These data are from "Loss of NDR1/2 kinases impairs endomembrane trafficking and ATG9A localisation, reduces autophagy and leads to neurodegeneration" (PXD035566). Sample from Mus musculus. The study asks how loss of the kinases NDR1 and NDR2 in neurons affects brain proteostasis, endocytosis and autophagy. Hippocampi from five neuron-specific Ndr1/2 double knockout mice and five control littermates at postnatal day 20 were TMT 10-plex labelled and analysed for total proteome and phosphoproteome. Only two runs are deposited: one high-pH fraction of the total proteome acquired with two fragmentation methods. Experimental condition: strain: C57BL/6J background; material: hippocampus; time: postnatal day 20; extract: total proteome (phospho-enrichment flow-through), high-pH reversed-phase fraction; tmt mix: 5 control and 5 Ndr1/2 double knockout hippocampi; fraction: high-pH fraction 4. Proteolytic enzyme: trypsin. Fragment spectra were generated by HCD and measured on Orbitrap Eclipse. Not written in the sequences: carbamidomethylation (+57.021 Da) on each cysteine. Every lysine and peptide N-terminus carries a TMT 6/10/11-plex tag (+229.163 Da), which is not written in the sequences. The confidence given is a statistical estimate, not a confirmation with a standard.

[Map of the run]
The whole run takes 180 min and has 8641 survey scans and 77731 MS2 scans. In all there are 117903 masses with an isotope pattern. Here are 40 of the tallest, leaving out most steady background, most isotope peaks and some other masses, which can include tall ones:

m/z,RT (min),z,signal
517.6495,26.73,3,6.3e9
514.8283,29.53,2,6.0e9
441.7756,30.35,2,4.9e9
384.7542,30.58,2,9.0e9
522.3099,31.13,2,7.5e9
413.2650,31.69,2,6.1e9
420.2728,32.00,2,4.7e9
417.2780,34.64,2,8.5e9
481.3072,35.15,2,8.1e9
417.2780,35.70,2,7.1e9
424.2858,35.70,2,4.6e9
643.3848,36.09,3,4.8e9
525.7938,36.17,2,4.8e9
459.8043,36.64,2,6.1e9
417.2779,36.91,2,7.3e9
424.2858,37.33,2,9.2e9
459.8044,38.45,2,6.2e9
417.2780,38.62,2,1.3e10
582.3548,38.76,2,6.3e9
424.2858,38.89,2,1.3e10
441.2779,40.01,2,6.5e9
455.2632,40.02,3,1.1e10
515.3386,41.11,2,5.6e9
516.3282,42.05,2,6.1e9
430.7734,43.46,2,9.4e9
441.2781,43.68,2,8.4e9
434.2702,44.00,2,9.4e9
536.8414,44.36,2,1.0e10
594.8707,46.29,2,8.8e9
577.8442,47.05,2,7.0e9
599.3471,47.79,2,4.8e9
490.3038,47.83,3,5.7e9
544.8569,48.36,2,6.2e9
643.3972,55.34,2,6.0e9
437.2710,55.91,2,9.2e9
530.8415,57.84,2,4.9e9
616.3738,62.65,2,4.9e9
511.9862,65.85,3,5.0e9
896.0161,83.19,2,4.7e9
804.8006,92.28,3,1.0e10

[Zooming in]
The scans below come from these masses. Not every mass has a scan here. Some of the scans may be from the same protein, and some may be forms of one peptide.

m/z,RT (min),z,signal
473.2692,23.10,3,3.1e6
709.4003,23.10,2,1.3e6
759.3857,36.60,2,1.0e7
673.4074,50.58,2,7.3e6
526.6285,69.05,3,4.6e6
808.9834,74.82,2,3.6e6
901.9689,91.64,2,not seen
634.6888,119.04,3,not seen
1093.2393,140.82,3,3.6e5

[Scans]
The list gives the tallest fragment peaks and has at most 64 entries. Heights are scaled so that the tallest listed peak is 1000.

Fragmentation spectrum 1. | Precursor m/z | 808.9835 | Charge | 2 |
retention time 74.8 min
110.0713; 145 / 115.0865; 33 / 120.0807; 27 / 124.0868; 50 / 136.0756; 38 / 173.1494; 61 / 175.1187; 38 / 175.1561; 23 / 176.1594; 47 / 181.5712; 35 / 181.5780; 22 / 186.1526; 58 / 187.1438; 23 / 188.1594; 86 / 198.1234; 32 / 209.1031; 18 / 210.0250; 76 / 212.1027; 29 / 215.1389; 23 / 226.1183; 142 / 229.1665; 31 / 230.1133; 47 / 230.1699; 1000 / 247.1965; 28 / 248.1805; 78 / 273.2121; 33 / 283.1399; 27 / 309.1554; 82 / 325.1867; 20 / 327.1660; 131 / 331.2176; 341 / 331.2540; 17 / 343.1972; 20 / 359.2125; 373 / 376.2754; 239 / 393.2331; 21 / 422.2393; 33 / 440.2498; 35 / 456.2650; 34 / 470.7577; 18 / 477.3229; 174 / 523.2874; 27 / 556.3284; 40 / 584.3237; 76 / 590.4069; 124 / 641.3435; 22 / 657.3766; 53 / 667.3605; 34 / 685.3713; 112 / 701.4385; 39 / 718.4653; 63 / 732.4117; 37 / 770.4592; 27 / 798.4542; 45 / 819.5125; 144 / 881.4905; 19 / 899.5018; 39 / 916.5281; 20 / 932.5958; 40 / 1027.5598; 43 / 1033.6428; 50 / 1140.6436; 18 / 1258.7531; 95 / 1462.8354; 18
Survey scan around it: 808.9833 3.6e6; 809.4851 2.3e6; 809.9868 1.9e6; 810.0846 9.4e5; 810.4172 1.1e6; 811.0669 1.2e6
Leading candidate: EPQTITQLTK
Probability correct: 0.99
From: Protein FAM13C (Fam13c, Q9DBR2)
Assignments:
110.0713; 145 <?> / 115.0865; 33 <?> / 120.0807; 27 <?> / 124.0868; 50 <?> / 136.0756; 38 <?> / 173.1494; 61 <?> / 175.1187; 38 <?> / 175.1561; 23 <?> / 176.1594; 47 <?> / 181.5712; 35 <?> / 181.5780; 22 <?> / 186.1526; 58 <?> / 187.1438; 23 <internal-TI-CO> / 188.1594; 86 <?> / 198.1234; 32 <internal-PQ-CO> / 209.1031; 18 <?> / 210.0250; 76 <?> / 212.1027; 29 <internal-QT-H2O> / 215.1389; 23 <internal-TI> / 226.1183; 142 <internal-PQ> / 229.1665; 31 <?> / 230.1133; 47 <internal-QT> / 230.1699; 1000 <cleaved tag> / 247.1965; 28 <?> / 248.1805; 78 <?> / 273.2121; 33 <?> / 283.1399; 27 <?> / 309.1554; 82 <internal-PQT-H2O> / 325.1867; 20 <internal-QTI-H2O> / 327.1660; 131 <internal-PQT> / 331.2176; 341 <a1> / 331.2540; 17 <?> / 343.1972; 20 <internal-QTI> / 359.2125; 373 <b1> / 376.2754; 239 <y1> / 393.2331; 21 <?> / 422.2393; 33 <?> / 440.2498; 35 <internal-PQTI> / 456.2650; 34 <b2> / 470.7577; 18 <?> / 477.3229; 174 <y2> / 523.2874; 27 <?> / 556.3284; 40 <a3> / 584.3237; 76 <b3> / 590.4069; 124 <y3> / 641.3435; 22 <?> / 657.3766; 53 <a4> / 667.3605; 34 <b4-H2O> / 685.3713; 112 <b4> / 701.4385; 39 <y4-NH3> / 718.4653; 63 <y4> / 732.4117; 37 <?> / 770.4592; 27 <a5> / 798.4542; 45 <b5> / 819.5125; 144 <y5> / 881.4905; 19 <b6-H2O> / 899.5018; 39 <b6> / 916.5281; 20 <?> / 932.5958; 40 <y6> / 1027.5598; 43 <b7> / 1033.6428; 50 <y7> / 1140.6436; 18 <b8> / 1258.7531; 95 <y9> / 1462.8354; 18 <?>

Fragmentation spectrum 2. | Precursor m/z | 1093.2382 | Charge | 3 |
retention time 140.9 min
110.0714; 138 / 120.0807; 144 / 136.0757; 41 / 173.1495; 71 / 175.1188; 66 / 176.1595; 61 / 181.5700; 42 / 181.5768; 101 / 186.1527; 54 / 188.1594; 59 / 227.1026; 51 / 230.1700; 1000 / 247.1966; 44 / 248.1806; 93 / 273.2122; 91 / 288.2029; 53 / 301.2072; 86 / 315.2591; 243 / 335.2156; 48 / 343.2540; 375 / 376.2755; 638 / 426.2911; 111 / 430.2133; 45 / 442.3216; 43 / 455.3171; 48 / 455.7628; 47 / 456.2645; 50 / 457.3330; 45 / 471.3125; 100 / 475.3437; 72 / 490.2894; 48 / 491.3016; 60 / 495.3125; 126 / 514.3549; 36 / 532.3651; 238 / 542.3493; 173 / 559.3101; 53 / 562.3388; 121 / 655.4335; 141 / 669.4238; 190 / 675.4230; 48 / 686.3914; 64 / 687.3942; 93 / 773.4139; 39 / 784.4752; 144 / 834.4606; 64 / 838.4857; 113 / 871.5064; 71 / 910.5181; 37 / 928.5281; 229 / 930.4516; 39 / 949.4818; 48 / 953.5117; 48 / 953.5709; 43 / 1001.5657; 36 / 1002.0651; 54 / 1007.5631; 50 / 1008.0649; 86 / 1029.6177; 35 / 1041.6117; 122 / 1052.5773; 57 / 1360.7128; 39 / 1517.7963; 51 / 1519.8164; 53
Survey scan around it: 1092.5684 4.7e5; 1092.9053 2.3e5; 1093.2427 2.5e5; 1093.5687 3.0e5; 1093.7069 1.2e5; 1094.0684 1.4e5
Leading candidate: LQALESGLCSAFLTTQEEDGQVHGVK selected as M+2
Probability correct: 0.99
From: Protein FAM13C (Fam13c, Q9DBR2)
Assignments:
110.0714; 138 <imm(H)> / 120.0807; 144 <imm(F)> / 136.0757; 41 <?> / 173.1495; 71 <?> / 175.1188; 66 <?> / 176.1595; 61 <?> / 181.5700; 42 <?> / 181.5768; 101 <?> / 186.1527; 54 <?> / 188.1594; 59 <?> / 227.1026; 51 <?> / 230.1700; 1000 <cleaved tag> / 247.1966; 44 <?> / 248.1806; 93 <?> / 273.2122; 91 <?> / 288.2029; 53 <?> / 301.2072; 86 <?> / 315.2591; 243 <a1> / 335.2156; 48 <y4++> / 343.2540; 375 <b1> / 376.2755; 638 <y1> / 426.2911; 111 <?> / 430.2133; 45 <?> / 442.3216; 43 <?> / 455.3171; 48 <?> / 455.7628; 47 <?> / 456.2645; 50 <?> / 457.3330; 45 <y2-H2O> / 471.3125; 100 <b2> / 475.3437; 72 <y2> / 490.2894; 48 <?> / 491.3016; 60 <?> / 495.3125; 126 <?> / 514.3549; 36 <a3> / 532.3651; 238 <y3> / 542.3493; 173 <b3> / 559.3101; 53 <?> / 562.3388; 121 <?> / 655.4335; 141 <b4> / 669.4238; 190 <y4> / 675.4230; 48 <?> / 686.3914; 64 <?> / 687.3942; 93 <?> / 773.4139; 39 <?> / 784.4752; 144 <b5> / 834.4606; 64 <?> / 838.4857; 113 <?> / 871.5064; 71 <b6> / 910.5181; 37 <b7-H2O> / 928.5281; 229 <b7> / 930.4516; 39 <?> / 949.4818; 48 <?> / 953.5117; 48 <?> / 953.5709; 43 <y7> / 1001.5657; 36 <?> / 1002.0651; 54 <?> / 1007.5631; 50 <?> / 1008.0649; 86 <?> / 1029.6177; 35 <?> / 1041.6117; 122 <b8> / 1052.5773; 57 <?> / 1360.7128; 39 <?> / 1517.7963; 51 <?> / 1519.8164; 53 <?>

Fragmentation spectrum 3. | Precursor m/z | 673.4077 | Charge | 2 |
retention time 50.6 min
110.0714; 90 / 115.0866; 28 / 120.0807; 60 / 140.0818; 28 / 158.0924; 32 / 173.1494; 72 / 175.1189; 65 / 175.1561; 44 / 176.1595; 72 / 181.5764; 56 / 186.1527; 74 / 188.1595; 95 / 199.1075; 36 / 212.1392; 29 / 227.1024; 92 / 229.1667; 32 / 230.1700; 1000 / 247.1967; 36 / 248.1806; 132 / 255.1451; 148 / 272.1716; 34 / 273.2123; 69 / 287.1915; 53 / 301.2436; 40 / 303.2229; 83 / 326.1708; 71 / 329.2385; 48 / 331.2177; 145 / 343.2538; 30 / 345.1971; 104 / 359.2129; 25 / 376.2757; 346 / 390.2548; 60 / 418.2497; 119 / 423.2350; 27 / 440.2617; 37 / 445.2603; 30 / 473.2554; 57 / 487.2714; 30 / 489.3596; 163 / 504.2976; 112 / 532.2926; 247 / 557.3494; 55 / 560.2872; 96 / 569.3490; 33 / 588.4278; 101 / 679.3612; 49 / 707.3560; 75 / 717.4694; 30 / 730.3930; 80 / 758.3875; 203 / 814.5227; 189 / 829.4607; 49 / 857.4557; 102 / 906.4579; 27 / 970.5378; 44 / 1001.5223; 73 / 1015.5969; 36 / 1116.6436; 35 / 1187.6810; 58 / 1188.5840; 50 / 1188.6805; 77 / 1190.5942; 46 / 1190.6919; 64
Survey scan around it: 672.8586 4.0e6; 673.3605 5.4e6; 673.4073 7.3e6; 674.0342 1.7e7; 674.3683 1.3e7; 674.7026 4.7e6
Leading candidate: TSNPEVLK
Probability correct: 0.99
From: Protein FAM13C (Fam13c, Q9DBR2)
Assignments:
110.0714; 90 <?> / 115.0866; 28 <?> / 120.0807; 60 <?> / 140.0818; 28 <?> / 158.0924; 32 <?> / 173.1494; 72 <?> / 175.1189; 65 <?> / 175.1561; 44 <?> / 176.1595; 72 <?> / 181.5764; 56 <?> / 186.1527; 74 <?> / 188.1595; 95 <?> / 199.1075; 36 <?> / 212.1392; 29 <?> / 227.1024; 92 <?> / 229.1667; 32 <?> / 230.1700; 1000 <cleaved tag> / 247.1967; 36 <?> / 248.1806; 132 <?> / 255.1451; 148 <?> / 272.1716; 34 <?> / 273.2123; 69 <?> / 287.1915; 53 <?> / 301.2436; 40 <?> / 303.2229; 83 <a1> / 326.1708; 71 <internal-PEV> / 329.2385; 48 <?> / 331.2177; 145 <b1> / 343.2538; 30 <?> / 345.1971; 104 <?> / 359.2129; 25 <?> / 376.2757; 346 <y1> / 390.2548; 60 <a2> / 418.2497; 119 <b2> / 423.2350; 27 <?> / 440.2617; 37 <?> / 445.2603; 30 <?> / 473.2554; 57 <?> / 487.2714; 30 <?> / 489.3596; 163 <y2> / 504.2976; 112 <a3> / 532.2926; 247 <b3> / 557.3494; 55 <?> / 560.2872; 96 <?> / 569.3490; 33 <?> / 588.4278; 101 <y3> / 679.3612; 49 <?> / 707.3560; 75 <?> / 717.4694; 30 <y4> / 730.3930; 80 <a5> / 758.3875; 203 <b5> / 814.5227; 189 <y5> / 829.4607; 49 <a6> / 857.4557; 102 <b6> / 906.4579; 27 <?> / 970.5378; 44 <b7> / 1001.5223; 73 <?> / 1015.5969; 36 <y7> / 1116.6436; 35 <?> / 1187.6810; 58 <?> / 1188.5840; 50 <?> / 1188.6805; 77 <?> / 1190.5942; 46 <?> / 1190.6919; 64 <?>

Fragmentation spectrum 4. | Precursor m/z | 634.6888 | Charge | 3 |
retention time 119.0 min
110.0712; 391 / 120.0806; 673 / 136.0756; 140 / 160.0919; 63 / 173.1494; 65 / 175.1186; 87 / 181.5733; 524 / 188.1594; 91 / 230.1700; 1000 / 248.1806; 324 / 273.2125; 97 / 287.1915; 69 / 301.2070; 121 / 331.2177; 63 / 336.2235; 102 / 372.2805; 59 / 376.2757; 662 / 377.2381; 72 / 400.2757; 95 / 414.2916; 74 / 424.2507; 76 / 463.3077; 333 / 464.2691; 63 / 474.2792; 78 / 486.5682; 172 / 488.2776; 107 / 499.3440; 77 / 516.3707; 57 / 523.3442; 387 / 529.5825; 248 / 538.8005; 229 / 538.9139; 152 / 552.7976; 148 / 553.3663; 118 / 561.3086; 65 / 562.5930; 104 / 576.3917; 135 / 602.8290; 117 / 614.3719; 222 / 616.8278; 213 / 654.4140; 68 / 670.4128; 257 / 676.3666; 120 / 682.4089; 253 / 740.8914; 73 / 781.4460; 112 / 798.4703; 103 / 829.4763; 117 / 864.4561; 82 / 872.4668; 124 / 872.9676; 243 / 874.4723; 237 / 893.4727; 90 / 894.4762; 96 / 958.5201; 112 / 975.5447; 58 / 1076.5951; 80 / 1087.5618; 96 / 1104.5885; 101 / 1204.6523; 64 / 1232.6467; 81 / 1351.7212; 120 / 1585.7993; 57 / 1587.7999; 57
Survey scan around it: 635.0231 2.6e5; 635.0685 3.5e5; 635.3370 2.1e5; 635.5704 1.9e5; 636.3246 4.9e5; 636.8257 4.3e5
Leading candidate: ALREFEEQFFK
Probability correct: 0.99
From: Protein FAM13C (Fam13c, Q9DBR2)
Assignments:
110.0712; 391 <?> / 120.0806; 673 <imm(F)> / 136.0756; 140 <?> / 160.0919; 63 <?> / 173.1494; 65 <?> / 175.1186; 87 <?> / 181.5733; 524 <?> / 188.1594; 91 <?> / 230.1700; 1000 <cleaved tag> / 248.1806; 324 <?> / 273.2125; 97 <a1> / 287.1915; 69 <?> / 301.2070; 121 <b1> / 331.2177; 63 <?> / 336.2235; 102 <?> / 372.2805; 59 <?> / 376.2757; 662 <y1> / 377.2381; 72 <?> / 400.2757; 95 <?> / 414.2916; 74 <b2> / 424.2507; 76 <?> / 463.3077; 333 <?> / 464.2691; 63 <?> / 474.2792; 78 <?> / 486.5682; 172 <?> / 488.2776; 107 <b6++> / 499.3440; 77 <?> / 516.3707; 57 <?> / 523.3442; 387 <y2> / 529.5825; 248 <?> / 538.8005; 229 <?> / 538.9139; 152 <?> / 552.7976; 148 <b7++> / 553.3663; 118 <b3-NH3> / 561.3086; 65 <?> / 562.5930; 104 <?> / 576.3917; 135 <?> / 602.8290; 117 <?> / 614.3719; 222 <?> / 616.8278; 213 <b8++> / 654.4140; 68 <?> / 670.4128; 257 <y3> / 676.3666; 120 <?> / 682.4089; 253 <b4-NH3> / 740.8914; 73 <?> / 781.4460; 112 <y4-NH3> / 798.4703; 103 <y4> / 829.4763; 117 <b5-NH3> / 864.4561; 82 <?> / 872.4668; 124 <?> / 872.9676; 243 <?> / 874.4723; 237 <?> / 893.4727; 90 <?> / 894.4762; 96 <?> / 958.5201; 112 <b6-NH3> / 975.5447; 58 <b6> / 1076.5951; 80 <a7> / 1087.5618; 96 <b7-NH3> / 1104.5885; 101 <b7> / 1204.6523; 64 <a8> / 1232.6467; 81 <b8> / 1351.7212; 120 <?> / 1585.7993; 57 <?> / 1587.7999; 57 <?>

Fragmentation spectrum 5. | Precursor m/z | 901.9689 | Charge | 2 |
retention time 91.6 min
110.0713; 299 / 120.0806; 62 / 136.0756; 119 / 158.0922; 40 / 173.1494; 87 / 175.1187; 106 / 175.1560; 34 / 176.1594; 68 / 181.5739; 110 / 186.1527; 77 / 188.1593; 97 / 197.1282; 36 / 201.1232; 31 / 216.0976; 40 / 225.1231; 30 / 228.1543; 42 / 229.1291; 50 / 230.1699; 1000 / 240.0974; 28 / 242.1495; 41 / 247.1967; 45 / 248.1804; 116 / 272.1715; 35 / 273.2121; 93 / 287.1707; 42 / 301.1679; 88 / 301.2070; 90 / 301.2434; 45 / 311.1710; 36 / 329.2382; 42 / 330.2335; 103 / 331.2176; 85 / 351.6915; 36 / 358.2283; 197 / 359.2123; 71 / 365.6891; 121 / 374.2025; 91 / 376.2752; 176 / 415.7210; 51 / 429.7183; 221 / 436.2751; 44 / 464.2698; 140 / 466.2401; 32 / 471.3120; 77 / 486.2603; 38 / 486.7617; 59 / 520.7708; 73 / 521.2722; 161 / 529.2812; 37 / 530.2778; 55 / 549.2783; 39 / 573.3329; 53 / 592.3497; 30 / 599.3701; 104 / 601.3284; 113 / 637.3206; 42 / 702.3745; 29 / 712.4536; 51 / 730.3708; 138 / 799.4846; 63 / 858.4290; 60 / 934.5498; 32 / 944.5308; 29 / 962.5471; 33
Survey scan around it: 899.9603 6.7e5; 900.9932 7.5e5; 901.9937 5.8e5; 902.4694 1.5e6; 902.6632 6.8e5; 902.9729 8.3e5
Leading candidate: QLQLSYVEM(+15.99)YQR
Probability correct: 0.99
From: Leucine zipper putative tumor suppressor 3 (Lzts3, A2AHG0)
Assignments:
110.0713; 299 <?> / 120.0806; 62 <?> / 136.0756; 119 <imm(Y)> / 158.0922; 40 <y1-NH3> / 173.1494; 87 <?> / 175.1187; 106 <y1> / 175.1560; 34 <?> / 176.1594; 68 <?> / 181.5739; 110 <?> / 186.1527; 77 <?> / 188.1593; 97 <?> / 197.1282; 36 <?> / 201.1232; 31 <?> / 216.0976; 40 <?> / 225.1231; 30 <?> / 228.1543; 42 <?> / 229.1291; 50 <?> / 230.1699; 1000 <cleaved tag> / 240.0974; 28 <?> / 242.1495; 41 <?> / 247.1967; 45 <?> / 248.1804; 116 <?> / 272.1715; 35 <?> / 273.2121; 93 <?> / 287.1707; 42 <?> / 301.1679; 88 <?> / 301.2070; 90 <?> / 301.2434; 45 <?> / 311.1710; 36 <?> / 329.2382; 42 <?> / 330.2335; 103 <a1> / 331.2176; 85 <?> / 351.6915; 36 <?> / 358.2283; 197 <b1> / 359.2123; 71 <?> / 365.6891; 121 <?> / 374.2025; 91 <?> / 376.2752; 176 <?> / 415.7210; 51 <?> / 429.7183; 221 <?> / 436.2751; 44 <?> / 464.2698; 140 <?> / 466.2401; 32 <y3> / 471.3120; 77 <b2> / 486.2603; 38 <?> / 486.7617; 59 <?> / 520.7708; 73 <?> / 521.2722; 161 <?> / 529.2812; 37 <?> / 530.2778; 55 <?> / 549.2783; 39 <y4-CH4SO> / 573.3329; 53 <?> / 592.3497; 30 <?> / 599.3701; 104 <b3> / 601.3284; 113 <?> / 637.3206; 42 <?> / 702.3745; 29 <?> / 712.4536; 51 <b4> / 730.3708; 138 <?> / 799.4846; 63 <b5> / 858.4290; 60 <?> / 934.5498; 32 <a6> / 944.5308; 29 <b6-H2O> / 962.5471; 33 <b6>

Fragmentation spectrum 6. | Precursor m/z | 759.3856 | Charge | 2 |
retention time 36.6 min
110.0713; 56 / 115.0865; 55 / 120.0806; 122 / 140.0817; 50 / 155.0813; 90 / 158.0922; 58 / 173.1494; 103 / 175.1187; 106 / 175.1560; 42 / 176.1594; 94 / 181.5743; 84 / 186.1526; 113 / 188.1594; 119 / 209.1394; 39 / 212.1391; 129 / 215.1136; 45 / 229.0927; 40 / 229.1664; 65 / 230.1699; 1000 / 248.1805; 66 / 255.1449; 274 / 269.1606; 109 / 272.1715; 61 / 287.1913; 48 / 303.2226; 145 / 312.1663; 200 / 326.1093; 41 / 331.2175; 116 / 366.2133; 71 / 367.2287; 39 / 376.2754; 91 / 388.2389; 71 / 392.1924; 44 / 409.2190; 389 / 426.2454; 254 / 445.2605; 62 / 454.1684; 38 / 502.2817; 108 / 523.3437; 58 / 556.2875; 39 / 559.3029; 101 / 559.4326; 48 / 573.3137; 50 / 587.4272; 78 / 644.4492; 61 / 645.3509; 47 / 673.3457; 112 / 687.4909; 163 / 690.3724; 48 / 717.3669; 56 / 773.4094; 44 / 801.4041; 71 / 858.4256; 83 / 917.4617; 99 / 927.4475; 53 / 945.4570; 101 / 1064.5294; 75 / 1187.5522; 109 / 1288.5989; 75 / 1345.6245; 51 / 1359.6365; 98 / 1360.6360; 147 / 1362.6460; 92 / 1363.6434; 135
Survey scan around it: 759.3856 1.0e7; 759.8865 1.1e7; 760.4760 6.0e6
Leading candidate: TGGGGNQGSFPGPR
Probability correct: 0.99
From: Leucine zipper putative tumor suppressor 3 (Lzts3, A2AHG0)
Assignments:
110.0713; 56 <?> / 115.0865; 55 <?> / 120.0806; 122 <imm(F)> / 140.0817; 50 <?> / 155.0813; 90 <internal-PG> / 158.0922; 58 <y1-NH3> / 173.1494; 103 <?> / 175.1187; 106 <y1> / 175.1560; 42 <?> / 176.1594; 94 <?> / 181.5743; 84 <?> / 186.1526; 113 <?> / 188.1594; 119 <?> / 209.1394; 39 <?> / 212.1391; 129 <?> / 215.1136; 45 <?> / 229.0927; 40 <internal-GGN> / 229.1664; 65 <?> / 230.1699; 1000 <cleaved tag> / 248.1805; 66 <?> / 255.1449; 274 <y2-NH3> / 269.1606; 109 <?> / 272.1715; 61 <y2> / 287.1913; 48 <?> / 303.2226; 145 <a1> / 312.1663; 200 <y3-NH3> / 326.1093; 41 <?> / 331.2175; 116 <b1> / 366.2133; 71 <?> / 367.2287; 39 <?> / 376.2754; 91 <?> / 388.2389; 71 <b2> / 392.1924; 44 <?> / 409.2190; 389 <y4-NH3> / 426.2454; 254 <y4> / 445.2605; 62 <b3> / 454.1684; 38 <?> / 502.2817; 108 <b4> / 523.3437; 58 <?> / 556.2875; 39 <y5-NH3> / 559.3029; 101 <b5> / 559.4326; 48 <?> / 573.3137; 50 <y5> / 587.4272; 78 <?> / 644.4492; 61 <?> / 645.3509; 47 <a6> / 673.3457; 112 <b6> / 687.4909; 163 <?> / 690.3724; 48 <?> / 717.3669; 56 <y7> / 773.4094; 44 <a7> / 801.4041; 71 <b7> / 858.4256; 83 <b8> / 917.4617; 99 <a9> / 927.4475; 53 <b9-H2O> / 945.4570; 101 <b9> / 1064.5294; 75 <?> / 1187.5522; 109 <y13> / 1288.5989; 75 <?> / 1345.6245; 51 <?> / 1359.6365; 98 <?> / 1360.6360; 147 <?> / 1362.6460; 92 <?> / 1363.6434; 135 <?>

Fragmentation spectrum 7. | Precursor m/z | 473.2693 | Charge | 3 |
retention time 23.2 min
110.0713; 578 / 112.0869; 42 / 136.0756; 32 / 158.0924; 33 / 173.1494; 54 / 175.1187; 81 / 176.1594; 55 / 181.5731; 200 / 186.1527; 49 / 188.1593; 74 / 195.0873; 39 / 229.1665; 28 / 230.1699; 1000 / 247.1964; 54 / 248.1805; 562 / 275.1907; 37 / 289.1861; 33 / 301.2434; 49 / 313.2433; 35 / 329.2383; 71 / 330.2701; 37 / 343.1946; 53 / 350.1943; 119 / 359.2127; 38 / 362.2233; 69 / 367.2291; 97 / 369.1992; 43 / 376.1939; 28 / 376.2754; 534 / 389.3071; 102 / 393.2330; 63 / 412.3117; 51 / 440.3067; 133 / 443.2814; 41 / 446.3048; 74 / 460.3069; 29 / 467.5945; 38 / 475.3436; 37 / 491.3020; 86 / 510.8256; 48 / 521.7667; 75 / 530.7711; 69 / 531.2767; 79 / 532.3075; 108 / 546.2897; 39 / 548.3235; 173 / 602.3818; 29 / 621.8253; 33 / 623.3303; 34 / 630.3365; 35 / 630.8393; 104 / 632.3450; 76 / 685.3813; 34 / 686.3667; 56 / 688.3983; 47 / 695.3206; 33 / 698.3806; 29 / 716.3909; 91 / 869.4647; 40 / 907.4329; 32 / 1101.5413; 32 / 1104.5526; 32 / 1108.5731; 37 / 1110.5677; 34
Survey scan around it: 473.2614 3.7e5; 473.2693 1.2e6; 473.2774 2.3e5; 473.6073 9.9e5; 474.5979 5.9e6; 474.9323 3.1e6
Leading candidate: YRPSHGDK
Probability correct: 0.99
From: Protein FAM13C (Fam13c, Q9DBR2)
Assignments:
110.0713; 578 <imm(H)> / 112.0869; 42 <imm(R-NH3)> / 136.0756; 32 <imm(Y)> / 158.0924; 33 <?> / 173.1494; 54 <?> / 175.1187; 81 <?> / 176.1594; 55 <?> / 181.5731; 200 <?> / 186.1527; 49 <?> / 188.1593; 74 <?> / 195.0873; 39 <?> / 229.1665; 28 <?> / 230.1699; 1000 <cleaved tag> / 247.1964; 54 <?> / 248.1805; 562 <?> / 275.1907; 37 <?> / 289.1861; 33 <?> / 301.2434; 49 <?> / 313.2433; 35 <?> / 329.2383; 71 <?> / 330.2701; 37 <?> / 343.1946; 53 <y4++> / 350.1943; 119 <?> / 359.2127; 38 <?> / 362.2233; 69 <?> / 367.2291; 97 <?> / 369.1992; 43 <?> / 376.1939; 28 <?> / 376.2754; 534 <y1> / 389.3071; 102 <?> / 393.2330; 63 <b1> / 412.3117; 51 <?> / 440.3067; 133 <?> / 443.2814; 41 <?> / 446.3048; 74 <?> / 460.3069; 29 <?> / 467.5945; 38 <parent-NH3+++> / 475.3436; 37 <?> / 491.3020; 86 <y2> / 510.8256; 48 <?> / 521.7667; 75 <b7++> / 530.7711; 69 <?> / 531.2767; 79 <?> / 532.3075; 108 <b2-NH3> / 546.2897; 39 <?> / 548.3235; 173 <y3> / 602.3818; 29 <?> / 621.8253; 33 <?> / 623.3303; 34 <?> / 630.3365; 35 <?> / 630.8393; 104 <?> / 632.3450; 76 <?> / 685.3813; 34 <y4> / 686.3667; 56 <?> / 688.3983; 47 <?> / 695.3206; 33 <?> / 698.3806; 29 <?> / 716.3909; 91 <b4-NH3> / 869.4647; 40 <y6> / 907.4329; 32 <?> / 1101.5413; 32 <?> / 1104.5526; 32 <?> / 1108.5731; 37 <?> / 1110.5677; 34 <?>

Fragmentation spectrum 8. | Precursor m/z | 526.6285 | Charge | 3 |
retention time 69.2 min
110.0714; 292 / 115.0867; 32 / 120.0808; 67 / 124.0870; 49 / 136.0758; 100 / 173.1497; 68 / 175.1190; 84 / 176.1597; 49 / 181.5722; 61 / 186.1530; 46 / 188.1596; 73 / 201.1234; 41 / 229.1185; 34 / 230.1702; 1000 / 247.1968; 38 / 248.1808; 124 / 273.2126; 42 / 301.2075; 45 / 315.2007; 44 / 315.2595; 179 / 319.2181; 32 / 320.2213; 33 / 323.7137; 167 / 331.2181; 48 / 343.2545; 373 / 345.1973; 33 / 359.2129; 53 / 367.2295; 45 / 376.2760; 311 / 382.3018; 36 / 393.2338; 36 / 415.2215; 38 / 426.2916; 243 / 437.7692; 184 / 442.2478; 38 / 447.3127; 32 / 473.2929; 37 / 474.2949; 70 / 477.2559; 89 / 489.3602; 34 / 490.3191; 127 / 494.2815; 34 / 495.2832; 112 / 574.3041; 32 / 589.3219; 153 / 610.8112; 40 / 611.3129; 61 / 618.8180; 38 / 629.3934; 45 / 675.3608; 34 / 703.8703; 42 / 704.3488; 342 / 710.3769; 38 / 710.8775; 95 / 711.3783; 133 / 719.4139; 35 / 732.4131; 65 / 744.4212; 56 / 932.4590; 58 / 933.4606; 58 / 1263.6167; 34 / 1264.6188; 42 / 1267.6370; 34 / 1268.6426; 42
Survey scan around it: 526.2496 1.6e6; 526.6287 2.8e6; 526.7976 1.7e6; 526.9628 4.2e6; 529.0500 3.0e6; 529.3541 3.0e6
Leading candidate: LMDDLDRNK
Probability correct: 0.99
From: Protein S100-A6 (S100a6, P14069)
Assignments:
110.0714; 292 <?> / 115.0867; 32 <?> / 120.0808; 67 <?> / 124.0870; 49 <?> / 136.0758; 100 <?> / 173.1497; 68 <?> / 175.1190; 84 <?> / 176.1597; 49 <?> / 181.5722; 61 <?> / 186.1530; 46 <?> / 188.1596; 73 <?> / 201.1234; 41 <?> / 229.1185; 34 <?> / 230.1702; 1000 <cleaved tag> / 247.1968; 38 <?> / 248.1808; 124 <?> / 273.2126; 42 <?> / 301.2075; 45 <?> / 315.2007; 44 <y3-NH3++> / 315.2595; 179 <a1> / 319.2181; 32 <?> / 320.2213; 33 <?> / 323.7137; 167 <y3++> / 331.2181; 48 <?> / 343.2545; 373 <b1> / 345.1973; 33 <?> / 359.2129; 53 <?> / 367.2295; 45 <?> / 376.2760; 311 <y1> / 382.3018; 36 <?> / 393.2338; 36 <?> / 415.2215; 38 <?> / 426.2916; 243 <?> / 437.7692; 184 <y5++> / 442.2478; 38 <?> / 447.3127; 32 <?> / 473.2929; 37 <y2-NH3> / 474.2949; 70 <b2> / 477.2559; 89 <?> / 489.3602; 34 <?> / 490.3191; 127 <y2> / 494.2815; 34 <?> / 495.2832; 112 <y6++> / 574.3041; 32 <?> / 589.3219; 153 <b3> / 610.8112; 40 <?> / 611.3129; 61 <?> / 618.8180; 38 <?> / 629.3934; 45 <y3-NH3> / 675.3608; 34 <?> / 703.8703; 42 <?> / 704.3488; 342 <b4> / 710.3769; 38 <?> / 710.8775; 95 <?> / 711.3783; 133 <?> / 719.4139; 35 <?> / 732.4131; 65 <?> / 744.4212; 56 <y4-NH3> / 932.4590; 58 <b6> / 933.4606; 58 <b6 13C> / 1263.6167; 34 <?> / 1264.6188; 42 <?> / 1267.6370; 34 <?> / 1268.6426; 42 <?>

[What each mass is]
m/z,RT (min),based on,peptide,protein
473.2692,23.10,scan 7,YRPSHGDK,Fam13c
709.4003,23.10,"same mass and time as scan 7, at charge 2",YRPSHGDK,Fam13c
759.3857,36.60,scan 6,TGGGGNQGSFPGPR,Lzts3
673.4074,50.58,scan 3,TSNPEVLK,Fam13c
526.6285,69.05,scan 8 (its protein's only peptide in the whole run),LMDDLDRNK,S100a6 (rests on one peptide)
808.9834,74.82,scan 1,EPQTITQLTK,Fam13c
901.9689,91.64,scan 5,QLQLSYVEM(+15.99)YQR,Lzts3
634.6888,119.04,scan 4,ALREFEEQFFK,Fam13c
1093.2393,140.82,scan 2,LQALESGLCSAFLTTQEEDGQVHGVK selected as M+2,Fam13c

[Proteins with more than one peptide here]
- Scans 1, 2, 3, 4 and 7: 5 peptides of Protein FAM13C (Fam13c, Q9DBR2). These scans cover residues 174-199, 302-311, 333-348 and 547-557 of its 601 residues.
- Scans 5 and 6: 2 peptides of Leucine zipper putative tumor suppressor 3 (Lzts3, A2AHG0). These scans cover residues 89-102 and 645-656 of its 700 residues.